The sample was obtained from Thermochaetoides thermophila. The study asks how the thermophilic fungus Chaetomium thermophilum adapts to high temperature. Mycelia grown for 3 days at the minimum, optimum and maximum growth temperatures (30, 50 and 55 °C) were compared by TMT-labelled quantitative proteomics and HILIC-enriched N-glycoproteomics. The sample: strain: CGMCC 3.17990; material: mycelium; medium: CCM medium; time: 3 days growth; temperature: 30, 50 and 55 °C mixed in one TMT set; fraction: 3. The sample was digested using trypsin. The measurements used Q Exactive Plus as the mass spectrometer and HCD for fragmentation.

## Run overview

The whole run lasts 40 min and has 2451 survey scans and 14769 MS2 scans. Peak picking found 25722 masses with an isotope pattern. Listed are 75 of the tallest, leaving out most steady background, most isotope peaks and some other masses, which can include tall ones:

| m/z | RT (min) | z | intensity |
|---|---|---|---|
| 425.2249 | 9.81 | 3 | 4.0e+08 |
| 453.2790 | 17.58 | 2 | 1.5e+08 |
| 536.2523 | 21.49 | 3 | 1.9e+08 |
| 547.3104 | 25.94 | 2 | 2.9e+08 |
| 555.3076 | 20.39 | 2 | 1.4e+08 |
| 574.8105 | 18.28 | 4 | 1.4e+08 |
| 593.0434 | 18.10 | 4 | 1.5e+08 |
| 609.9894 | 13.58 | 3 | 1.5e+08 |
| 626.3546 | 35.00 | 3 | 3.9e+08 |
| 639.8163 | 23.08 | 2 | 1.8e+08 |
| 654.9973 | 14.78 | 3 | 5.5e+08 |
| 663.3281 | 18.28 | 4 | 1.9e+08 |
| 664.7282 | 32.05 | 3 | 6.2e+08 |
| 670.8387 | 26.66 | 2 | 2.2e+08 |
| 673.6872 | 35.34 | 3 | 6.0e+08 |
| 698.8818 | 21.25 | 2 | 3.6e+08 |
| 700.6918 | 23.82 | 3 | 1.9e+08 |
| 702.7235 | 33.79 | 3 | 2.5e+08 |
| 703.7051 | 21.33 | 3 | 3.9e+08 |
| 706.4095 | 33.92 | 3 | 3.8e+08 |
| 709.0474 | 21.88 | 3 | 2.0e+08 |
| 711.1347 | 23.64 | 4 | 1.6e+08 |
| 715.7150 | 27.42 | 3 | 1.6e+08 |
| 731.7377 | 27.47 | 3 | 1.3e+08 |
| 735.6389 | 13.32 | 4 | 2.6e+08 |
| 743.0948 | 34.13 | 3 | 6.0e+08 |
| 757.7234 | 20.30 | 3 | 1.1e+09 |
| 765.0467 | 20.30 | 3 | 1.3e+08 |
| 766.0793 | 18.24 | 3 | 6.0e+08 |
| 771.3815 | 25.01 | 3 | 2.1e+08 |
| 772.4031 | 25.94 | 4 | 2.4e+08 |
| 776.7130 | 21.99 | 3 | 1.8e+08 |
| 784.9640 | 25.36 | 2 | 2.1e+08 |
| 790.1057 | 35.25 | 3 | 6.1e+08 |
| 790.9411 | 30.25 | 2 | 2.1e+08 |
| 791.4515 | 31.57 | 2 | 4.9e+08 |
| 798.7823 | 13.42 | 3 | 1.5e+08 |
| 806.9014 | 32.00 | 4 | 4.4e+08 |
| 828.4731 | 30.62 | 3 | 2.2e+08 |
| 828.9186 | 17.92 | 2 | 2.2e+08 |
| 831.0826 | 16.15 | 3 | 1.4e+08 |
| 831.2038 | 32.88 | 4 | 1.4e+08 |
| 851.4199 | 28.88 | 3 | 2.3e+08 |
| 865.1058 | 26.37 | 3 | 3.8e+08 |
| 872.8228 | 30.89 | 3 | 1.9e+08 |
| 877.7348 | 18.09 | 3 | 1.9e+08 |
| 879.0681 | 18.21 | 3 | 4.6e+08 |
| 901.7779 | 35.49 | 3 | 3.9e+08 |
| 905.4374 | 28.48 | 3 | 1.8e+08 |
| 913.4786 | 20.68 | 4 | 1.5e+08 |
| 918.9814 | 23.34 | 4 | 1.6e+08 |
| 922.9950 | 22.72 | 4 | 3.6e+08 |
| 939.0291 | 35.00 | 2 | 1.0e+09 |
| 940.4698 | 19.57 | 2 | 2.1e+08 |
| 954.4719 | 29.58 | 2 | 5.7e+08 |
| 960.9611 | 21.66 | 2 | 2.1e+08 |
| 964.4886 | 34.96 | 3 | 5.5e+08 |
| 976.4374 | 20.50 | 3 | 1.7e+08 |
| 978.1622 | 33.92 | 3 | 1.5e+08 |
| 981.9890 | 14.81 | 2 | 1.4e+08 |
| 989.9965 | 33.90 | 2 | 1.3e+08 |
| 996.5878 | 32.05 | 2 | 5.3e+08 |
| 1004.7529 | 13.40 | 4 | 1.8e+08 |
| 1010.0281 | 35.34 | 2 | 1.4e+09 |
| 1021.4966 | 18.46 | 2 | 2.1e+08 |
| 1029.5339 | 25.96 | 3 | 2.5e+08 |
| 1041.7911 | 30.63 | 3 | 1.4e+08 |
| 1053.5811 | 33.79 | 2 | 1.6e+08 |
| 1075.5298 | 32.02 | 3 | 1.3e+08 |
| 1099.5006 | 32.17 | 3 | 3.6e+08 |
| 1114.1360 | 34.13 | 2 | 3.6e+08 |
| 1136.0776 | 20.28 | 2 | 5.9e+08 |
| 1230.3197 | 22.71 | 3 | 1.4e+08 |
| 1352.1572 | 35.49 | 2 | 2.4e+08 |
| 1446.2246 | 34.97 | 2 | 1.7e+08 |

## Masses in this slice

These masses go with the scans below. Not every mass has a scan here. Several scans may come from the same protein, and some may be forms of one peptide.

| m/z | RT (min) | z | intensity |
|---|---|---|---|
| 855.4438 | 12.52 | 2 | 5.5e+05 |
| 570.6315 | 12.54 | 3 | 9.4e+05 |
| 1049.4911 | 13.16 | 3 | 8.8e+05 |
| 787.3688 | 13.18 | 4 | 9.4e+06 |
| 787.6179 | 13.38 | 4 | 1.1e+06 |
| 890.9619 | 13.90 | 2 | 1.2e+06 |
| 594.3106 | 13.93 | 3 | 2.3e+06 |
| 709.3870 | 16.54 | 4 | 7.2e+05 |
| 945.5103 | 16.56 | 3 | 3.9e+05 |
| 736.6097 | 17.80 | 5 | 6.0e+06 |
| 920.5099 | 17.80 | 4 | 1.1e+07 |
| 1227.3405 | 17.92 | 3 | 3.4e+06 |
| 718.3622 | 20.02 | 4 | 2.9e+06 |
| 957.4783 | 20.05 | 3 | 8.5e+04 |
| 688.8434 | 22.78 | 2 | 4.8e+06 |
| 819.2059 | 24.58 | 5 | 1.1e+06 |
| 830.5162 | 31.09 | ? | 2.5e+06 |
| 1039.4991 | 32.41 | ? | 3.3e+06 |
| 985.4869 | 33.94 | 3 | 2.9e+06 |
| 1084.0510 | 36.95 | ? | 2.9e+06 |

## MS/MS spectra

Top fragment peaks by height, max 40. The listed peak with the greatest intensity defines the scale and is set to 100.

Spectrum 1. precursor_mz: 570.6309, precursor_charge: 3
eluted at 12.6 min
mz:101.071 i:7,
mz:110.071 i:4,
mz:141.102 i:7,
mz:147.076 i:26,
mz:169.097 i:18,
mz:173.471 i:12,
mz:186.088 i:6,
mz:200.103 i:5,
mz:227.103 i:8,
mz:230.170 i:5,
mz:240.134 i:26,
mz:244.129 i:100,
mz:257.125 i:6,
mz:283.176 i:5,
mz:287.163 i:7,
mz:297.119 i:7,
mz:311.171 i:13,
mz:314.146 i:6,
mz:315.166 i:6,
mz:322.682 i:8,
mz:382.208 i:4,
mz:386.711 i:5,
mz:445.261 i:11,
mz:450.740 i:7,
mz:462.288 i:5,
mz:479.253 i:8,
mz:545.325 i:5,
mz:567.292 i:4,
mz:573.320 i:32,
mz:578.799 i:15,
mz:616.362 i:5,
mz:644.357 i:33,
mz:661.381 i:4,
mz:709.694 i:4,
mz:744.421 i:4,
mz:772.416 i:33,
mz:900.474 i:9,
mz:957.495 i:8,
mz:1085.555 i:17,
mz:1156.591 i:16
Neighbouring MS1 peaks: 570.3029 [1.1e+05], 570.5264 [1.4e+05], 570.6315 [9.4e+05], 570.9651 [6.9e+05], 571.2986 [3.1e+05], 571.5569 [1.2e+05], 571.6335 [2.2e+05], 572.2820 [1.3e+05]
ID: (tmt)-SQQAQQGQAPAAAPQ
Chance of being right: 99%
Runners-up: none
Source protein: Polyadenylate-binding protein (CTHT_0042990, G0SAP2, Chaetomium thermophilum)
Peak annotations:
147.076	y1 +Q
244.129	y2 +P
315.166	y3 +A
445.261	b2 +(tmt)-SQ
573.320	b3 +Q
644.357	b4 +A
772.416	b5 +Q
900.474	b6 +Q
957.495	b7 +G
1085.555	b8 +Q
1156.591	b9 +A
227.103	y2-NH3
545.325	a3
616.362	a4
744.421	a5
141.102	internal-AP-CO
169.097	internal-AP
186.088	internal-QG
200.103	internal-QA
240.134	internal-APA
257.125	internal-QQ
311.171	internal-APAA
314.146	internal-QQG
101.071	imm. Q
230.170	whole tag

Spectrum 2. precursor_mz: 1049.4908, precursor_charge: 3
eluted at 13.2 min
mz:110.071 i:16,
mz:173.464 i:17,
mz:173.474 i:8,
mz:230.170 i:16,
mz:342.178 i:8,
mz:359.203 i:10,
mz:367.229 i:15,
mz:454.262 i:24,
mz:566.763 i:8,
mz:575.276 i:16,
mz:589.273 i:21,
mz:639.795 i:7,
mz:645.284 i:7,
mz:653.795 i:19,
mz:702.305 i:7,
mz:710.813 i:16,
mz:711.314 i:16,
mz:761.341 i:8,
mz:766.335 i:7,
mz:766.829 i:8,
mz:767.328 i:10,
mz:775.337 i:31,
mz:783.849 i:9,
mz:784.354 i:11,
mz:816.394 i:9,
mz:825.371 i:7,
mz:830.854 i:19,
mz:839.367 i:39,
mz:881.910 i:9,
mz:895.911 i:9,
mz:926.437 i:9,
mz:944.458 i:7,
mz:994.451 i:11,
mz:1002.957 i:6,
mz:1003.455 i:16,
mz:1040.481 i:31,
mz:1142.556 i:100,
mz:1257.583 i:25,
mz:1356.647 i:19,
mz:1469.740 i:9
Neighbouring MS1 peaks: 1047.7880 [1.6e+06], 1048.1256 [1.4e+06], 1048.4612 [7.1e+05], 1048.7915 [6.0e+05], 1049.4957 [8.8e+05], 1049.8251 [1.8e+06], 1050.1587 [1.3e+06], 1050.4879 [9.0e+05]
ID: (tmt)-HSPC(cam)SQNHENEQLVDPTQQSNQPSR
Chance of being right: 99%
Runners-up: none
Source protein: Major facilitator superfamily (MFS) profile domain-containing protein (CTHT_0011830, G0S0Z9, Chaetomium thermophilum)
Peak annotations:
359.203	y3 +PSR
816.394	y7
944.458	y8 +Q
1142.556	y10 +PT
1257.583	y11 +D
1356.647	y12 +V
1469.740	y13 +L
367.229	b1 +(tmt)-H
454.262	b2 +S
926.437	b6
1040.481	b7 +N
589.273	b8^2 +H
653.795	b9^2 +E
710.813	b10^2 +N
775.337	b11^2 +E
839.367	b12^2 +Q
895.911	b13^2 +L
1002.957	b15^2 +VD
342.178	y3-NH3
645.284	b9-NH3^2
702.305	b10-NH3^2
766.335	b11-H2O^2
766.829	b11-NH3^2
830.854	b12-NH3^2
994.451	b15-NH3^2
110.071	imm. H
230.170	whole tag
711.314	b10^2 13C
767.328	b11-NH3^2 13C

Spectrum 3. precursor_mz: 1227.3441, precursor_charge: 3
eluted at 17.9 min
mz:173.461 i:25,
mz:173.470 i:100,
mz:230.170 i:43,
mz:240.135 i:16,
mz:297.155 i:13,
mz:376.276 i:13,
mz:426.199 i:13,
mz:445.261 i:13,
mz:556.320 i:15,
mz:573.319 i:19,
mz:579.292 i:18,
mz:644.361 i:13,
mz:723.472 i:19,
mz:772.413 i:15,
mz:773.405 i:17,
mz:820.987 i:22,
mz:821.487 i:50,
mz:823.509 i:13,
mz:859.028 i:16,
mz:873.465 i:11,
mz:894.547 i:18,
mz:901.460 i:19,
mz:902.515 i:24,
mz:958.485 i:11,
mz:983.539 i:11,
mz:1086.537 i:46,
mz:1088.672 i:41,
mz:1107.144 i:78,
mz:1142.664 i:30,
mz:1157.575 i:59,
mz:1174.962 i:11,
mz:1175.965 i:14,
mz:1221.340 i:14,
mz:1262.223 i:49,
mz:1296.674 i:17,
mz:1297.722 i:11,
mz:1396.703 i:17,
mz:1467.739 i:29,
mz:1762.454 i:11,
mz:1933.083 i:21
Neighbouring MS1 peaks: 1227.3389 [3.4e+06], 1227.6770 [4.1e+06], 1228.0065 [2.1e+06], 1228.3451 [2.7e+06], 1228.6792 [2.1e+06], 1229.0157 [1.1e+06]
Compared with scan 1, this peptide measures about 1970.14 Da heavier. The peaks in common include that scan's b2, b3, b4 and b5.
ID: (tmt)-SQQAQQ(deam)GQAPAAAPQAEAAAEK(tmt)PK(tmt)EEK(tmt)
Chance of being right: 55%
Runners-up: (tmt)-SQQAQ(deam)QGQAPAAAPQAEAAAEK(tmt)PK(tmt)EEK(tmt), 45%
These differ only in where the modification sits.
Source protein: Polyadenylate-binding protein (CTHT_0042990, G0SAP2, Chaetomium thermophilum)
Peak annotations for the leading candidate:
376.276	y1 +K(tmt)
1088.672	y5
723.472	y6^2 +K(tmt)
823.509	y8^2 +AE
859.028	y9^2 +A
894.547	y10^2 +A
1107.144	y14^2
1142.664	y15^2 +A
1262.223	y18^2 +PAA
445.261	b2 +(tmt)-SQ
573.319	b3 +Q
644.361	b4 +A
772.413	b5 +Q
901.460	b6 +Q(deam)
958.485	b7 +G
1086.537	b8 +Q
1157.575	b9 +A
1396.703	b12 +PAA
1467.739	b13 +A
1296.674	b22^2
873.465	a6
1221.340	parent-H2O^3
240.135	internal-APA
297.155	internal-QAP
426.199	internal-PQAE
230.170	whole tag

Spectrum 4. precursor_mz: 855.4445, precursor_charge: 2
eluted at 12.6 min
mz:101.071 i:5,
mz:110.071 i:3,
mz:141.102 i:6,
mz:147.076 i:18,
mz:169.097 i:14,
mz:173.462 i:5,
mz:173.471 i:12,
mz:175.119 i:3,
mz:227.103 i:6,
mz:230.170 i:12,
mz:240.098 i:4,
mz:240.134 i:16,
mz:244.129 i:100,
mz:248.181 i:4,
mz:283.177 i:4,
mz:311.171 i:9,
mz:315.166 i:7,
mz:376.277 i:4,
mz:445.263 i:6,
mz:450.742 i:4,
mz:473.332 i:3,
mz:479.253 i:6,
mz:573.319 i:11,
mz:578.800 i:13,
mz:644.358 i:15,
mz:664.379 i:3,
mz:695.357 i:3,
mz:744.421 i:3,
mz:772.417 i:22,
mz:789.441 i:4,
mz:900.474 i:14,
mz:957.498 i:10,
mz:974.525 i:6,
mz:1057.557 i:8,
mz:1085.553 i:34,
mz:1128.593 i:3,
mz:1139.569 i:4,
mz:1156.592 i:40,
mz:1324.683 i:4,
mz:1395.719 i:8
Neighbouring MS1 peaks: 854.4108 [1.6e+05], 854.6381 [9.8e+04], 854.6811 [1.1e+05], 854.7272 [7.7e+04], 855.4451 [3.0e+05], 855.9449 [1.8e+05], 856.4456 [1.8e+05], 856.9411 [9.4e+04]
The same neutral mass as scan 1, in a different charge state and at about the same time. The peaks in common include that scan's b5, b6, b7, b8, b9, y1, y2 and y3.
ID: (tmt)-SQQAQQGQAPAAAPQ
Chance of being right: 99%
Runners-up: none
Source protein: Polyadenylate-binding protein (CTHT_0042990, G0SAP2, Chaetomium thermophilum)
Peak annotations:
147.076	y1 +Q
244.129	y2 +P
315.166	y3 +A
445.263	b2 +(tmt)-SQ
573.319	b3 +Q
644.358	b4 +A
772.417	b5 +Q
900.474	b6 +Q
957.498	b7 +G
1085.553	b8 +Q
1156.592	b9 +A
1324.683	b11 +PA
1395.719	b12 +A
227.103	y2-NH3
1139.569	b9-NH3
744.421	a5
1057.557	a8
1128.593	a9
141.102	internal-AP-CO
169.097	internal-AP
240.134	internal-APA
311.171	internal-APAA
101.071	imm. Q
230.170	whole tag

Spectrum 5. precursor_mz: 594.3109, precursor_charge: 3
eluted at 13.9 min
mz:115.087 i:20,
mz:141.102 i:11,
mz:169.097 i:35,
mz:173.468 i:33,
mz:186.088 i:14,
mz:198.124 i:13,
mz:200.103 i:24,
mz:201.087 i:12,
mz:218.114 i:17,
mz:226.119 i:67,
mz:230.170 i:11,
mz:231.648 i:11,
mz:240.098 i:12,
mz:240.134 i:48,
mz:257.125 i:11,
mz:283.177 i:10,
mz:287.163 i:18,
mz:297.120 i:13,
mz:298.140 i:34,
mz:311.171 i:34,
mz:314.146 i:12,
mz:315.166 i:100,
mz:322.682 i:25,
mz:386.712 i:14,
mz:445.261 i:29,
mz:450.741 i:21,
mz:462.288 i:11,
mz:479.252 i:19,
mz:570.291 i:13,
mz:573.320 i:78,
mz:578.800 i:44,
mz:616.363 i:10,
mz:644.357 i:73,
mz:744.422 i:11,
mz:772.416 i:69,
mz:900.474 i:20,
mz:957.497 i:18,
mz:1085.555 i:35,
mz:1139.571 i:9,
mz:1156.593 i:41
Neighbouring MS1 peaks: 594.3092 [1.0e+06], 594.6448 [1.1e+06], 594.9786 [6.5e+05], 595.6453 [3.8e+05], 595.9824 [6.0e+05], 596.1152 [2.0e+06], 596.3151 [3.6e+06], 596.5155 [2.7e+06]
Against scan 4, this peptide measures about 71.04 Da heavier. Recurring here: that scan's b2, b3, b4, b5, b6, b7, b8 and b9. Moved by the same mass: scan 4's y1 to 218.114 (y2 here), y2 to 315.166 (y3 here).
ID: (tmt)-SQQAQQGQAPAAAPQA
Chance of being right: 99%
Runners-up: none
Source protein: Polyadenylate-binding protein (CTHT_0042990, G0SAP2, Chaetomium thermophilum)
Peak annotations:
218.114	y2 +QA
315.166	y3 +P
445.261	b2 +(tmt)-SQ
573.320	b3 +Q
644.357	b4 +A
772.416	b5 +Q
900.474	b6 +Q
957.497	b7 +G
1085.555	b8 +Q
1156.593	b9 +A
200.103	y2-H2O
201.087	y2-NH3
298.140	y3-NH3
1139.571	b9-NH3
616.363	a4
744.422	a5
141.102	internal-AP-CO
169.097	internal-AP
186.088	internal-QG
198.124	internal-PQ-CO
226.119	internal-PQ
240.134	internal-APA
257.125	internal-QQ
311.171	internal-APAA
314.146	internal-QQG
230.170	whole tag

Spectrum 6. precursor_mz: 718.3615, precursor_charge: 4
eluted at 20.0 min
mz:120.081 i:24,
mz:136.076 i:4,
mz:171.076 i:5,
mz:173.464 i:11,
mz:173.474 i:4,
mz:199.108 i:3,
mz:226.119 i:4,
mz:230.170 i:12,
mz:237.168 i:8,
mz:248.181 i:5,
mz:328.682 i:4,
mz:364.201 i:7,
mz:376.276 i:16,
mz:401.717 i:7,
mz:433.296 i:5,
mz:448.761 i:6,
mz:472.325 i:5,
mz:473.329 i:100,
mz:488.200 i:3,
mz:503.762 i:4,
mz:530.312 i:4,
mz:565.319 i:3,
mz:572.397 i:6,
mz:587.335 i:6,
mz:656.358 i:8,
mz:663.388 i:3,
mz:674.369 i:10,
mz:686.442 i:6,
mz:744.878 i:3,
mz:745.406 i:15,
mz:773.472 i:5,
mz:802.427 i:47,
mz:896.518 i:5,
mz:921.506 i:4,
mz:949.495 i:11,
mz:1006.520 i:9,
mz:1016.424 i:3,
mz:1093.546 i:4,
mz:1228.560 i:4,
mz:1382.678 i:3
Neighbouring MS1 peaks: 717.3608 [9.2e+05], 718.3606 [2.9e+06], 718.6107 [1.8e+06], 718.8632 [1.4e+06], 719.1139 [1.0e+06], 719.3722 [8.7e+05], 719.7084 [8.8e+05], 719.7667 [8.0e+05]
ID: (tmt)-AGTAGSAGFGSTSTPTSSDNNSNVPK(tmt)
Chance of being right: 99%
Runners-up: none
Source protein: Uncharacterized protein (CTHT_0050870, G0SD55, Chaetomium thermophilum)
Peak annotations:
376.276	y1 +K(tmt)
473.329	y2 +P
237.168	y2^2
572.397	y3 +V
686.442	y4 +N
773.472	y5 +S
744.878	y12^2
530.312	b4
587.335	b5 +G
674.369	b6 +S
745.406	b7 +A
802.427	b8 +G
949.495	b9 +F
1006.520	b10 +G
1093.546	b11 +S
1382.678	b14 +TST
656.358	b6-H2O
921.506	a9
199.108	internal-TP
488.200	internal-PTSSD
120.081	imm. F
230.170	whole tag

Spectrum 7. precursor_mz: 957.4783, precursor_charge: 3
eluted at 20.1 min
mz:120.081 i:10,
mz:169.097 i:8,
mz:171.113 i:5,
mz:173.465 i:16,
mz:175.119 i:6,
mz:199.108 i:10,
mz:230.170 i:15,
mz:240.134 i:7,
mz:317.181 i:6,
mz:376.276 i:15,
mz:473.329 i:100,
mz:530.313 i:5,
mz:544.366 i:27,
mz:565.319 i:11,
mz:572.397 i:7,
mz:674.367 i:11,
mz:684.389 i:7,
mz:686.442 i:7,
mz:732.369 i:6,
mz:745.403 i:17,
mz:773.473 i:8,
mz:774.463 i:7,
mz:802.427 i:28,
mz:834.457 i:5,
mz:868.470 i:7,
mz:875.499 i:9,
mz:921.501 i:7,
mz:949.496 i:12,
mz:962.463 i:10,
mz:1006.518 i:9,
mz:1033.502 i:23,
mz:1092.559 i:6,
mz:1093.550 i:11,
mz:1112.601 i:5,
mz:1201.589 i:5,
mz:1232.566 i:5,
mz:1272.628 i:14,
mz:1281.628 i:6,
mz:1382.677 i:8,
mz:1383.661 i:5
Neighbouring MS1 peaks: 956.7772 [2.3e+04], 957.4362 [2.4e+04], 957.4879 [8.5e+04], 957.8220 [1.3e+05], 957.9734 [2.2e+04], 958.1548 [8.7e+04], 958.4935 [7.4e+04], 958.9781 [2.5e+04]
The same neutral mass as scan 6, in a different charge state and at about the same time. The peaks in common include scan 6's b10, b11, b14, y1, y2, y3, y4 and y5.
ID: (tmt)-AGTAGSAGFGSTSTPTSSDNNSNVPK(tmt)
Chance of being right: 99%
Runners-up: none
Source protein: Uncharacterized protein (CTHT_0050870, G0SD55, Chaetomium thermophilum)
Peak annotations:
376.276	y1 +K(tmt)
473.329	y2 +P
572.397	y3 +V
686.442	y4 +N
773.473	y5 +S
530.313	b4
674.367	b6 +GS
745.403	b7 +A
802.427	b8 +G
949.496	b9 +F
1006.518	b10 +G
1093.550	b11 +S
1281.628	b13 +TS
1382.677	b14 +T
1272.628	y10-H2O
921.501	a9
171.113	internal-TP-CO
199.108	internal-TP
120.081	imm. F
230.170	whole tag

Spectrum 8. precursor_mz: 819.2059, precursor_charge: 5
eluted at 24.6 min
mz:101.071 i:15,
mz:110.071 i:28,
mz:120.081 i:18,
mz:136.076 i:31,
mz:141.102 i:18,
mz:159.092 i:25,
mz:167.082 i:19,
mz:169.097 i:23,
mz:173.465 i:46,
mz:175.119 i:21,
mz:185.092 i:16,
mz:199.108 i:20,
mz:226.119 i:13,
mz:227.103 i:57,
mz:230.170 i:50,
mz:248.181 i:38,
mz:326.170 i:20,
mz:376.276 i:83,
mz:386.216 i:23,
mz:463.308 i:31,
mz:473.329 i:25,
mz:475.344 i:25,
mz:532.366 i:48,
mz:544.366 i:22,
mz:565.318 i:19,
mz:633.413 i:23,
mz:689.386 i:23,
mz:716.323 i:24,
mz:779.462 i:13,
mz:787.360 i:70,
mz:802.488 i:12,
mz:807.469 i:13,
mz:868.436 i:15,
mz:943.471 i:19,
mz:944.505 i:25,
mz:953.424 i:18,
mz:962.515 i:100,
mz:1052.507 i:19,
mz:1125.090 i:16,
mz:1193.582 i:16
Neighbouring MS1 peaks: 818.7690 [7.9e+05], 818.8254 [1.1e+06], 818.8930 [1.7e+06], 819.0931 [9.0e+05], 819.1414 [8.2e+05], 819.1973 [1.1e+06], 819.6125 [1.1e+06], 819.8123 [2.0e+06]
ID: (tmt)-VS(ph)GYAPSVQQSEETAPEVPTSTRPTSTTSSSTGVK(tmt)
Chance of being right: 85%
Runners-up: none
Source protein: Protein BZZ1 (CTHT_0052420, G0SDN6, Chaetomium thermophilum)
Peak annotations:
376.276	y1 +K(tmt)
475.344	y2 +V
532.366	y3 +G
633.413	y4 +T
962.515	y17^2
1125.090	y20^2 +PEV
716.323	b4
787.360	b5 +A
689.386	b5-H3PO4
1052.507	b8-H2O
141.102	internal-AP-CO
167.082	internal-PS-H2O
169.097	internal-AP
185.092	internal-PS
199.108	internal-PT
227.103	internal-PE
326.170	internal-PEV
101.071	imm. Q
136.076	imm. Y
230.170	whole tag

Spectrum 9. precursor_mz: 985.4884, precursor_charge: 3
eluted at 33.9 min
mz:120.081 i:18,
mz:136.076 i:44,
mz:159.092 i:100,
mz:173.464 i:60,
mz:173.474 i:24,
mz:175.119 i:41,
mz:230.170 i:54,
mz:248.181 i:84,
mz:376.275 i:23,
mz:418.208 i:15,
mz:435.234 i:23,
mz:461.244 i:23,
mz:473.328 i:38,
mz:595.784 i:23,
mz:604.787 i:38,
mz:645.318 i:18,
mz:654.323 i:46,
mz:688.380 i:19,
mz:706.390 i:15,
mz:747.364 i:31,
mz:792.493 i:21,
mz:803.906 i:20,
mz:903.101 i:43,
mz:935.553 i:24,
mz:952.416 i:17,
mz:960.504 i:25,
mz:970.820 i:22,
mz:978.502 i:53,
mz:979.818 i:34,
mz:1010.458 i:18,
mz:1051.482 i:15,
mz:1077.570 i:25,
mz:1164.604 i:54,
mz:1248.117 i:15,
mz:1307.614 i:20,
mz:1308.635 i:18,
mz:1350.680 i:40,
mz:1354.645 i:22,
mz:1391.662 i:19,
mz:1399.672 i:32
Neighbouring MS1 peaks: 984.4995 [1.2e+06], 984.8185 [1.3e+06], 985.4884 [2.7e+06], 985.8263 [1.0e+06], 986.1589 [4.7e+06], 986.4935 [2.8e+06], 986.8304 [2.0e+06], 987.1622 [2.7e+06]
ID: (tmt)-VRN(deam)N(deam)C(cam)TETVWLWSVGTNISAPYR
Chance of being right: 50%
Runners-up: (tmt)-VRN(deam)NC(cam)TETVWLWSVGTNISAPYR via the M+1 peak, 25%; (tmt)-VRNN(deam)C(cam)TETVWLWSVGTNISAPYR via the M+1 peak, 10%
Deamidation and a 13C precursor both add about 1 Da.
Source protein: Bys1 family protein (CTHT_0027570, G0S763, Chaetomium thermophilum)
Peak annotations for the leading candidate:
175.119	y1 +R
435.234	y3 +PY
706.390	y6 +ISA
461.244	y8^2 +TN
978.502	y9 +G
1077.570	y10 +V
1164.604	y11 +S
1350.680	y12 +W
418.208	y3-NH3
688.380	y6-H2O
979.818	parent-NH3^3
136.076	imm. Y
159.092	imm. W
230.170	whole tag

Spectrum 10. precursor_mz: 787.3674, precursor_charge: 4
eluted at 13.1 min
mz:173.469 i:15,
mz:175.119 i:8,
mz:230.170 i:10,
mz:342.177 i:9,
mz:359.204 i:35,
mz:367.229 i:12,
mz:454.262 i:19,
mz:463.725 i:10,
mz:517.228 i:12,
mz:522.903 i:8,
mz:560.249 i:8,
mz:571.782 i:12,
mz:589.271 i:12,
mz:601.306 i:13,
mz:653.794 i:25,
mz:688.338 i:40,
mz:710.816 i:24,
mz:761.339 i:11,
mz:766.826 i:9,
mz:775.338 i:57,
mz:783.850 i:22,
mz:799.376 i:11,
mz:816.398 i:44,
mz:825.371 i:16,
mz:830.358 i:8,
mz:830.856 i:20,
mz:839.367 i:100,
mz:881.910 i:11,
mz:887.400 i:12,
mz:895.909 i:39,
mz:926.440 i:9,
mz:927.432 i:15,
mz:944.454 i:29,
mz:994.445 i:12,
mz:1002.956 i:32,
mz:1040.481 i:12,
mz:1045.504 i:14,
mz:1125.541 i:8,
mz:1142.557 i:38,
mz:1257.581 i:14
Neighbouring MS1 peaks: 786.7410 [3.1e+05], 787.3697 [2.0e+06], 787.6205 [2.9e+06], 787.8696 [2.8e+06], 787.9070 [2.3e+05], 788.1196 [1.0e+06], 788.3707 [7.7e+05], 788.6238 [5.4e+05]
Same neutral mass as scan 2, in a different charge state and at about the same time. Recurring here: scan 2's b12^2, b13^2, b15^2, y3, y7, y8, y10 and y11.
ID: (tmt)-HSPC(cam)SQNHENEQLVDPTQQSNQPSR
Chance of being right: 99%
Runners-up: none
Source protein: Major facilitator superfamily (MFS) profile domain-containing protein (CTHT_0011830, G0S0Z9, Chaetomium thermophilum)
Peak annotations:
175.119	y1 +R
359.204	y3 +PS
601.306	y5 +NQ
688.338	y6 +S
816.398	y7 +Q
944.454	y8 +Q
1045.504	y9 +T
1142.557	y10 +P
571.782	y10^2
1257.581	y11 +D
367.229	b1 +(tmt)-H
454.262	b2 +S
926.440	b6
463.725	b6^2
1040.481	b7 +N
589.271	b8^2 +H
653.794	b9^2 +E
710.816	b10^2 +N
775.338	b11^2 +E
517.228	b11^3
839.367	b12^2 +Q
895.909	b13^2 +L
1002.956	b15^2 +VD
887.400	b21^3
342.177	y3-NH3
799.376	y7-NH3
766.826	b11-NH3^2
830.358	b12-H2O^2
830.856	b12-NH3^2
994.445	b15-NH3^2
230.170	whole tag

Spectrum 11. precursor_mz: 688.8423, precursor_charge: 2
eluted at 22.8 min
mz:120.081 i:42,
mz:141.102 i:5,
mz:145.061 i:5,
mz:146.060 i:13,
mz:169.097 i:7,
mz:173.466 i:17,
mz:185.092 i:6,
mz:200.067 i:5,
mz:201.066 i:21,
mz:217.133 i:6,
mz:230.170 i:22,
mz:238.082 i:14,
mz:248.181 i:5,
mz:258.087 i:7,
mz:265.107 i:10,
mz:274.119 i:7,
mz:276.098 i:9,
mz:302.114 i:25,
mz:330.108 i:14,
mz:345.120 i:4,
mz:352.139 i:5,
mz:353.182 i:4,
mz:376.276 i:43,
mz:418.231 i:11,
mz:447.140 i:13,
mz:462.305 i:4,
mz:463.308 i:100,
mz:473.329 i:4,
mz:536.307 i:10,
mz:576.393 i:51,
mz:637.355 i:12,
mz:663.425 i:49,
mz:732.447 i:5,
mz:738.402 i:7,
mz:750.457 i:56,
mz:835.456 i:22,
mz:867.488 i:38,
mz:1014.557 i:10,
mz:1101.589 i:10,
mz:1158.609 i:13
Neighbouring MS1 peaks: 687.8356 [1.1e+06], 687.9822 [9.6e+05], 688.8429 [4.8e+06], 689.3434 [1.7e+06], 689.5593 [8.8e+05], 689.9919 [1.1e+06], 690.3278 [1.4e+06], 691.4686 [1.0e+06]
ID: no confident match

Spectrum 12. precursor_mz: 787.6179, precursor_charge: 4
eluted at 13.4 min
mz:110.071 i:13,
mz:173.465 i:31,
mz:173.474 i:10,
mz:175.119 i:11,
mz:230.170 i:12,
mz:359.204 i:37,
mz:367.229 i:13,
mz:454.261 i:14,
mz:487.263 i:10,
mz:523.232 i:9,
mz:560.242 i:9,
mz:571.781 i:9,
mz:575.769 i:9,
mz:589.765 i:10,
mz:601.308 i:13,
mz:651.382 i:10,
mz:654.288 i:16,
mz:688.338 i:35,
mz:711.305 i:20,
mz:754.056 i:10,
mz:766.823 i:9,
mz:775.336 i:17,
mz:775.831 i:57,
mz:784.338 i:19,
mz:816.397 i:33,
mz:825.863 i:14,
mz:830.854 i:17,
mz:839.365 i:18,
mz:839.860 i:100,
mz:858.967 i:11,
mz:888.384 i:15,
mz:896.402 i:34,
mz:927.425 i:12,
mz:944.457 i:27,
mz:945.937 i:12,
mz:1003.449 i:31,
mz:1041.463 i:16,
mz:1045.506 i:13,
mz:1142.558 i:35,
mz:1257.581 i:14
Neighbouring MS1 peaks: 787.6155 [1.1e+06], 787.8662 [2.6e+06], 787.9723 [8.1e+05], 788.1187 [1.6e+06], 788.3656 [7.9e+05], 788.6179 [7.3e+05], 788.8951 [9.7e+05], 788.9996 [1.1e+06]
Compared with scan 2, the neutral mass is about 0.99 Da heavier. Recurring here: that scan's b1, b2, y3, y7, y8, y10 and y11. Shifted by that mass, divided by the ion's charge: scan 2's b7 to 1041.463, b8^2 to 589.765, b9^2 to 654.288, b10^2 to 711.305, b11^2 to 775.831.
ID: (tmt)-HSPC(cam)SQN(deam)HENEQLVDPTQQSNQPSR
Chance of being right: 60%
Runners-up: (tmt)-HSPC(cam)SQ(deam)NHENEQLVDPTQQSNQPSR, 35%
These differ only in where the modification sits.
Source protein: Major facilitator superfamily (MFS) profile domain-containing protein (CTHT_0011830, G0S0Z9, Chaetomium thermophilum)
Peak annotations for the leading candidate:
175.119	y1 +R
359.204	y3 +PS
487.263	y4 +Q
601.308	y5 +N
688.338	y6 +S
816.397	y7 +Q
944.457	y8 +Q
1045.506	y9 +T
1142.558	y10 +P
571.781	y10^2
1257.581	y11 +D
367.229	b1 +(tmt)-H
454.261	b2 +S
1041.463	b7
589.765	b8^2 +H
654.288	b9^2 +E
711.305	b10^2 +N
775.831	b11^2 +E
839.860	b12^2 +Q
560.242	b12^3
896.402	b13^2 +L
945.937	b14^2 +V
1003.449	b15^2 +D
927.425	y8-NH3
766.823	b11-H2O^2
830.854	b12-H2O^2
110.071	imm. H
230.170	whole tag

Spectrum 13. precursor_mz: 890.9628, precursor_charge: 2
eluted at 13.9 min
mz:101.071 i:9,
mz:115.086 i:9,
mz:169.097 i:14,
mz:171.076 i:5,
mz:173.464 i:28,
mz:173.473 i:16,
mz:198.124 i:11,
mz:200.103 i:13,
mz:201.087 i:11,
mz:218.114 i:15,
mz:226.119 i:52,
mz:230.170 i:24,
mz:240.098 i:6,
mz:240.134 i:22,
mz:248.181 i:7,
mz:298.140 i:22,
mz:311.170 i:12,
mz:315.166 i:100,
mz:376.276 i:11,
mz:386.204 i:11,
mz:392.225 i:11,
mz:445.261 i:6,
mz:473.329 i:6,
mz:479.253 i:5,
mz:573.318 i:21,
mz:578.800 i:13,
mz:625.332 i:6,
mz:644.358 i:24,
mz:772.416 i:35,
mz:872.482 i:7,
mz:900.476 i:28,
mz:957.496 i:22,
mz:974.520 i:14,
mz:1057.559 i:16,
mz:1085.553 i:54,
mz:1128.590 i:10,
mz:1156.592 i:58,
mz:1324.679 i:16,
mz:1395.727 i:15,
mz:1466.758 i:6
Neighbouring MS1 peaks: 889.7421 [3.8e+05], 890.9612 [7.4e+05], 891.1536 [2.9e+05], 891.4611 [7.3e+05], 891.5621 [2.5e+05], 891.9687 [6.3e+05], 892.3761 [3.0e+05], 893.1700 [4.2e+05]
Same neutral mass as scan 5, at another charge and at about the same time. Recurring here: that scan's b4, b5, b6, b7, b8, b9, y2 and y3.
ID: (tmt)-SQQAQQGQAPAAAPQA
Chance of being right: 99%
Runners-up: none
Source protein: Polyadenylate-binding protein (CTHT_0042990, G0SAP2, Chaetomium thermophilum)
Peak annotations:
218.114	y2 +QA
315.166	y3 +P
386.204	y4 +A
625.332	y7 +PAA
445.261	b2 +(tmt)-SQ
573.318	b3 +Q
644.358	b4 +A
772.416	b5 +Q
900.476	b6 +Q
957.496	b7 +G
1085.553	b8 +Q
1156.592	b9 +A
1324.679	b11 +PA
1395.727	b12 +A
1466.758	b13 +A
200.103	y2-H2O
201.087	y2-NH3
298.140	y3-NH3
872.482	a6
1057.559	a8
1128.590	a9
169.097	internal-AP
198.124	internal-PQ-CO
226.119	internal-PQ
240.134	internal-APA
311.170	internal-APAA
101.071	imm. Q
230.170	whole tag

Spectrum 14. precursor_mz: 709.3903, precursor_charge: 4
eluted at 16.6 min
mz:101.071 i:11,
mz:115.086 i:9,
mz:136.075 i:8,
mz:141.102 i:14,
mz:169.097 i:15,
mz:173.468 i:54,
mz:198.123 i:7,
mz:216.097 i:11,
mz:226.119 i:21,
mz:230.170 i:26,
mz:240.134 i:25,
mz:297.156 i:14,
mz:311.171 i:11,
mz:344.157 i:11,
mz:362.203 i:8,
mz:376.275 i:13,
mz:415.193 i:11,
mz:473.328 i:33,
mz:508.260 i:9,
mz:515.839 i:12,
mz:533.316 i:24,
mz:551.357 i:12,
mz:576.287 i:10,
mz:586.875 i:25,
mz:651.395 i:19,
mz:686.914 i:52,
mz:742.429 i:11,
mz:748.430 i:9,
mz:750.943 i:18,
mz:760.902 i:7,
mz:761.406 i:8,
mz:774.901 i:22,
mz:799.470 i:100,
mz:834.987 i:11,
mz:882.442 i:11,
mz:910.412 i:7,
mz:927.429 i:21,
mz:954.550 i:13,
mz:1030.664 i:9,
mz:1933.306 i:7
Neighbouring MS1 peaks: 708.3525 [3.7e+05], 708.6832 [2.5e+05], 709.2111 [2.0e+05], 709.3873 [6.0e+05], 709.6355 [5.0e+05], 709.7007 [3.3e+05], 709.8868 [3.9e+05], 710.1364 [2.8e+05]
ID: SQQAQQGQAPAAAPQAEAAAEK(tmt)PK(tmt)
Chance of being right: 99%
Runners-up: none
Source protein: Polyadenylate-binding protein (CTHT_0042990, G0SAP2, Chaetomium thermophilum)
Peak annotations:
376.275	y1 +K(tmt)
473.328	y2 +P
1030.664	y5 +AEK(tmt)
515.839	y5^2
551.357	y6^2 +A
586.875	y7^2 +A
651.395	y8^2 +E
686.914	y9^2 +A
750.943	y10^2 +Q
799.470	y11^2 +P
533.316	y11^3
834.987	y12^2 +A
954.550	y15^2 +PAA
216.097	b2 +SQ
344.157	b3 +Q
415.193	b4 +A
927.429	b9
742.429	y10-NH3^2
141.102	internal-AP-CO
169.097	internal-AP
198.123	internal-PQ-CO
226.119	internal-PQ
240.134	internal-APA
297.156	internal-QAP
311.171	internal-APAA
101.071	imm. Q
230.170	whole tag

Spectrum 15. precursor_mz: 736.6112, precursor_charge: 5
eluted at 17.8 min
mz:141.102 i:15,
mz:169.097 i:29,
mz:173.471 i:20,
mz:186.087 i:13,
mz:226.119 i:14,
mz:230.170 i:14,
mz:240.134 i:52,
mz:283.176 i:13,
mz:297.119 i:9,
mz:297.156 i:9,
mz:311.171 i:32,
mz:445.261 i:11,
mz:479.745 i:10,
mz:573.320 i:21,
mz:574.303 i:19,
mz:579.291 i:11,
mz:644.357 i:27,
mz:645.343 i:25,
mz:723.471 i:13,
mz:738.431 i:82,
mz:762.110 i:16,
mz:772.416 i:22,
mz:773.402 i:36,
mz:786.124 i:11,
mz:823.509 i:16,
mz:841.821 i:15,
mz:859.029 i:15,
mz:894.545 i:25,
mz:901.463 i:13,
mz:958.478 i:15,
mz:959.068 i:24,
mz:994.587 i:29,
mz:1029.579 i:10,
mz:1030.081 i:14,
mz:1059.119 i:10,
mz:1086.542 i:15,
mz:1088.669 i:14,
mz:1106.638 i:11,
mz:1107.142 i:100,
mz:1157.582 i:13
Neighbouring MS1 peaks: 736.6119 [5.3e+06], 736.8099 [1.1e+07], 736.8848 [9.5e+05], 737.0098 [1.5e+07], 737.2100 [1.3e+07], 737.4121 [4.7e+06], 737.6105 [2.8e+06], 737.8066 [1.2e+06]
Compared with scan 13, the neutral mass is about 1898.11 Da heavier. The peaks in common include that scan's b2, b3, b4 and b5.
ID: (tmt)-SQQAQQGQAPAAAPQAEAAAEK(tmt)PK(tmt)EEK(tmt)
Chance of being right: 99%
Runners-up: none
Source protein: Polyadenylate-binding protein (CTHT_0042990, G0SAP2, Chaetomium thermophilum)
Peak annotations:
1088.669	y5
723.471	y6^2 +K(tmt)
823.509	y8^2 +AE
859.029	y9^2 +A
894.545	y10^2 +A
959.068	y11^2 +E
994.587	y12^2 +A
1107.142	y14^2 +PQ
738.431	y14^3
762.110	y15^3 +A
841.821	y18^3 +PAA
445.261	b2 +(tmt)-SQ
573.320	b3 +Q
644.357	b4 +A
772.416	b5 +Q
141.102	internal-AP-CO
169.097	internal-AP
186.087	internal-QG
226.119	internal-PQ
240.134	internal-APA
297.156	internal-QAP
311.171	internal-APAA
230.170	whole tag

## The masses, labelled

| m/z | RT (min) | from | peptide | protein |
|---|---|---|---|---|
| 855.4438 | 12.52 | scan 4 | (tmt)-SQQAQQGQAPAAAPQ | Polyadenylate-binding protein (G0SAP2) |
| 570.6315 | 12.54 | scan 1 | (tmt)-SQQAQQGQAPAAAPQ | Polyadenylate-binding protein (G0SAP2) |
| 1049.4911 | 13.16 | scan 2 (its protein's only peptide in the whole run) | (tmt)-HSPC(cam)SQNHENEQLVDPTQQSNQPSR | Major facilitator superfamily (MFS) profile domain-containing protein (G0S0Z9) (rests on one peptide) |
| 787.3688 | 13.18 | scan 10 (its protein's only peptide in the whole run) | (tmt)-HSPC(cam)SQNHENEQLVDPTQQSNQPSR | Major facilitator superfamily (MFS) profile domain-containing protein (G0S0Z9) (rests on one peptide) |
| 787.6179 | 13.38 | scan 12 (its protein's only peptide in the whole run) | (tmt)-HSPC(cam)SQN(deam)HENEQLVDPTQQSNQPSR (site uncertain) | Major facilitator superfamily (MFS) profile domain-containing protein (G0S0Z9) (rests on one peptide) |
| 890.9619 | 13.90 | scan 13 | (tmt)-SQQAQQGQAPAAAPQA | Polyadenylate-binding protein (G0SAP2) |
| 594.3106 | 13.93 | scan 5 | (tmt)-SQQAQQGQAPAAAPQA | Polyadenylate-binding protein (G0SAP2) |
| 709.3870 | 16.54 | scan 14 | SQQAQQGQAPAAAPQAEAAAEK(tmt)PK(tmt) | Polyadenylate-binding protein (G0SAP2) |
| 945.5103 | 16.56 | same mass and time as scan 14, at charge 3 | SQQAQQGQAPAAAPQAEAAAEK(tmt)PK(tmt) | Polyadenylate-binding protein (G0SAP2) |
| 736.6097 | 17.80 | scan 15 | (tmt)-SQQAQQGQAPAAAPQAEAAAEK(tmt)PK(tmt)EEK(tmt) | Polyadenylate-binding protein (G0SAP2) |
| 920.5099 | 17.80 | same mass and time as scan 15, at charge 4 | (tmt)-SQQAQQGQAPAAAPQAEAAAEK(tmt)PK(tmt)EEK(tmt) | Polyadenylate-binding protein (G0SAP2) |
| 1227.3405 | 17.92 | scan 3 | (tmt)-SQQAQQ(deam)GQAPAAAPQAEAAAEK(tmt)PK(tmt)EEK(tmt) (site uncertain) | Polyadenylate-binding protein (G0SAP2) |
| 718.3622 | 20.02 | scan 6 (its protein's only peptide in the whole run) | (tmt)-AGTAGSAGFGSTSTPTSSDNNSNVPK(tmt) | Uncharacterized protein (G0SD55) (rests on one peptide) |
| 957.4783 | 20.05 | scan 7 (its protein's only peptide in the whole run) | (tmt)-AGTAGSAGFGSTSTPTSSDNNSNVPK(tmt) | Uncharacterized protein (G0SD55) (rests on one peptide) |
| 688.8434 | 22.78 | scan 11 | no label | - |
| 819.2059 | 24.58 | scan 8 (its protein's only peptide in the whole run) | (tmt)-VS(ph)GYAPSVQQSEETAPEVPTSTRPTSTTSSSTGVK(tmt) | Protein BZZ1 (G0SDN6) (rests on one peptide) |
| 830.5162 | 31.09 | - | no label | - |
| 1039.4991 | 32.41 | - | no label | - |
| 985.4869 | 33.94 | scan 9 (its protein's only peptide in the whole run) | (tmt)-VRN(deam)N(deam)C(cam)TETVWLWSVGTNISAPYR (uncertain) | Bys1 family protein (G0S763) (rests on one peptide) |
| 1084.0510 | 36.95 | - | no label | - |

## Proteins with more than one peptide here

- Scans 1, 3, 4, 5, 13, 14 and 15: 4 peptides of Polyadenylate-binding protein (CTHT_0042990, G0SAP2, Chaetomium thermophilum). These scans cover residues 745-771 of its 777 residues.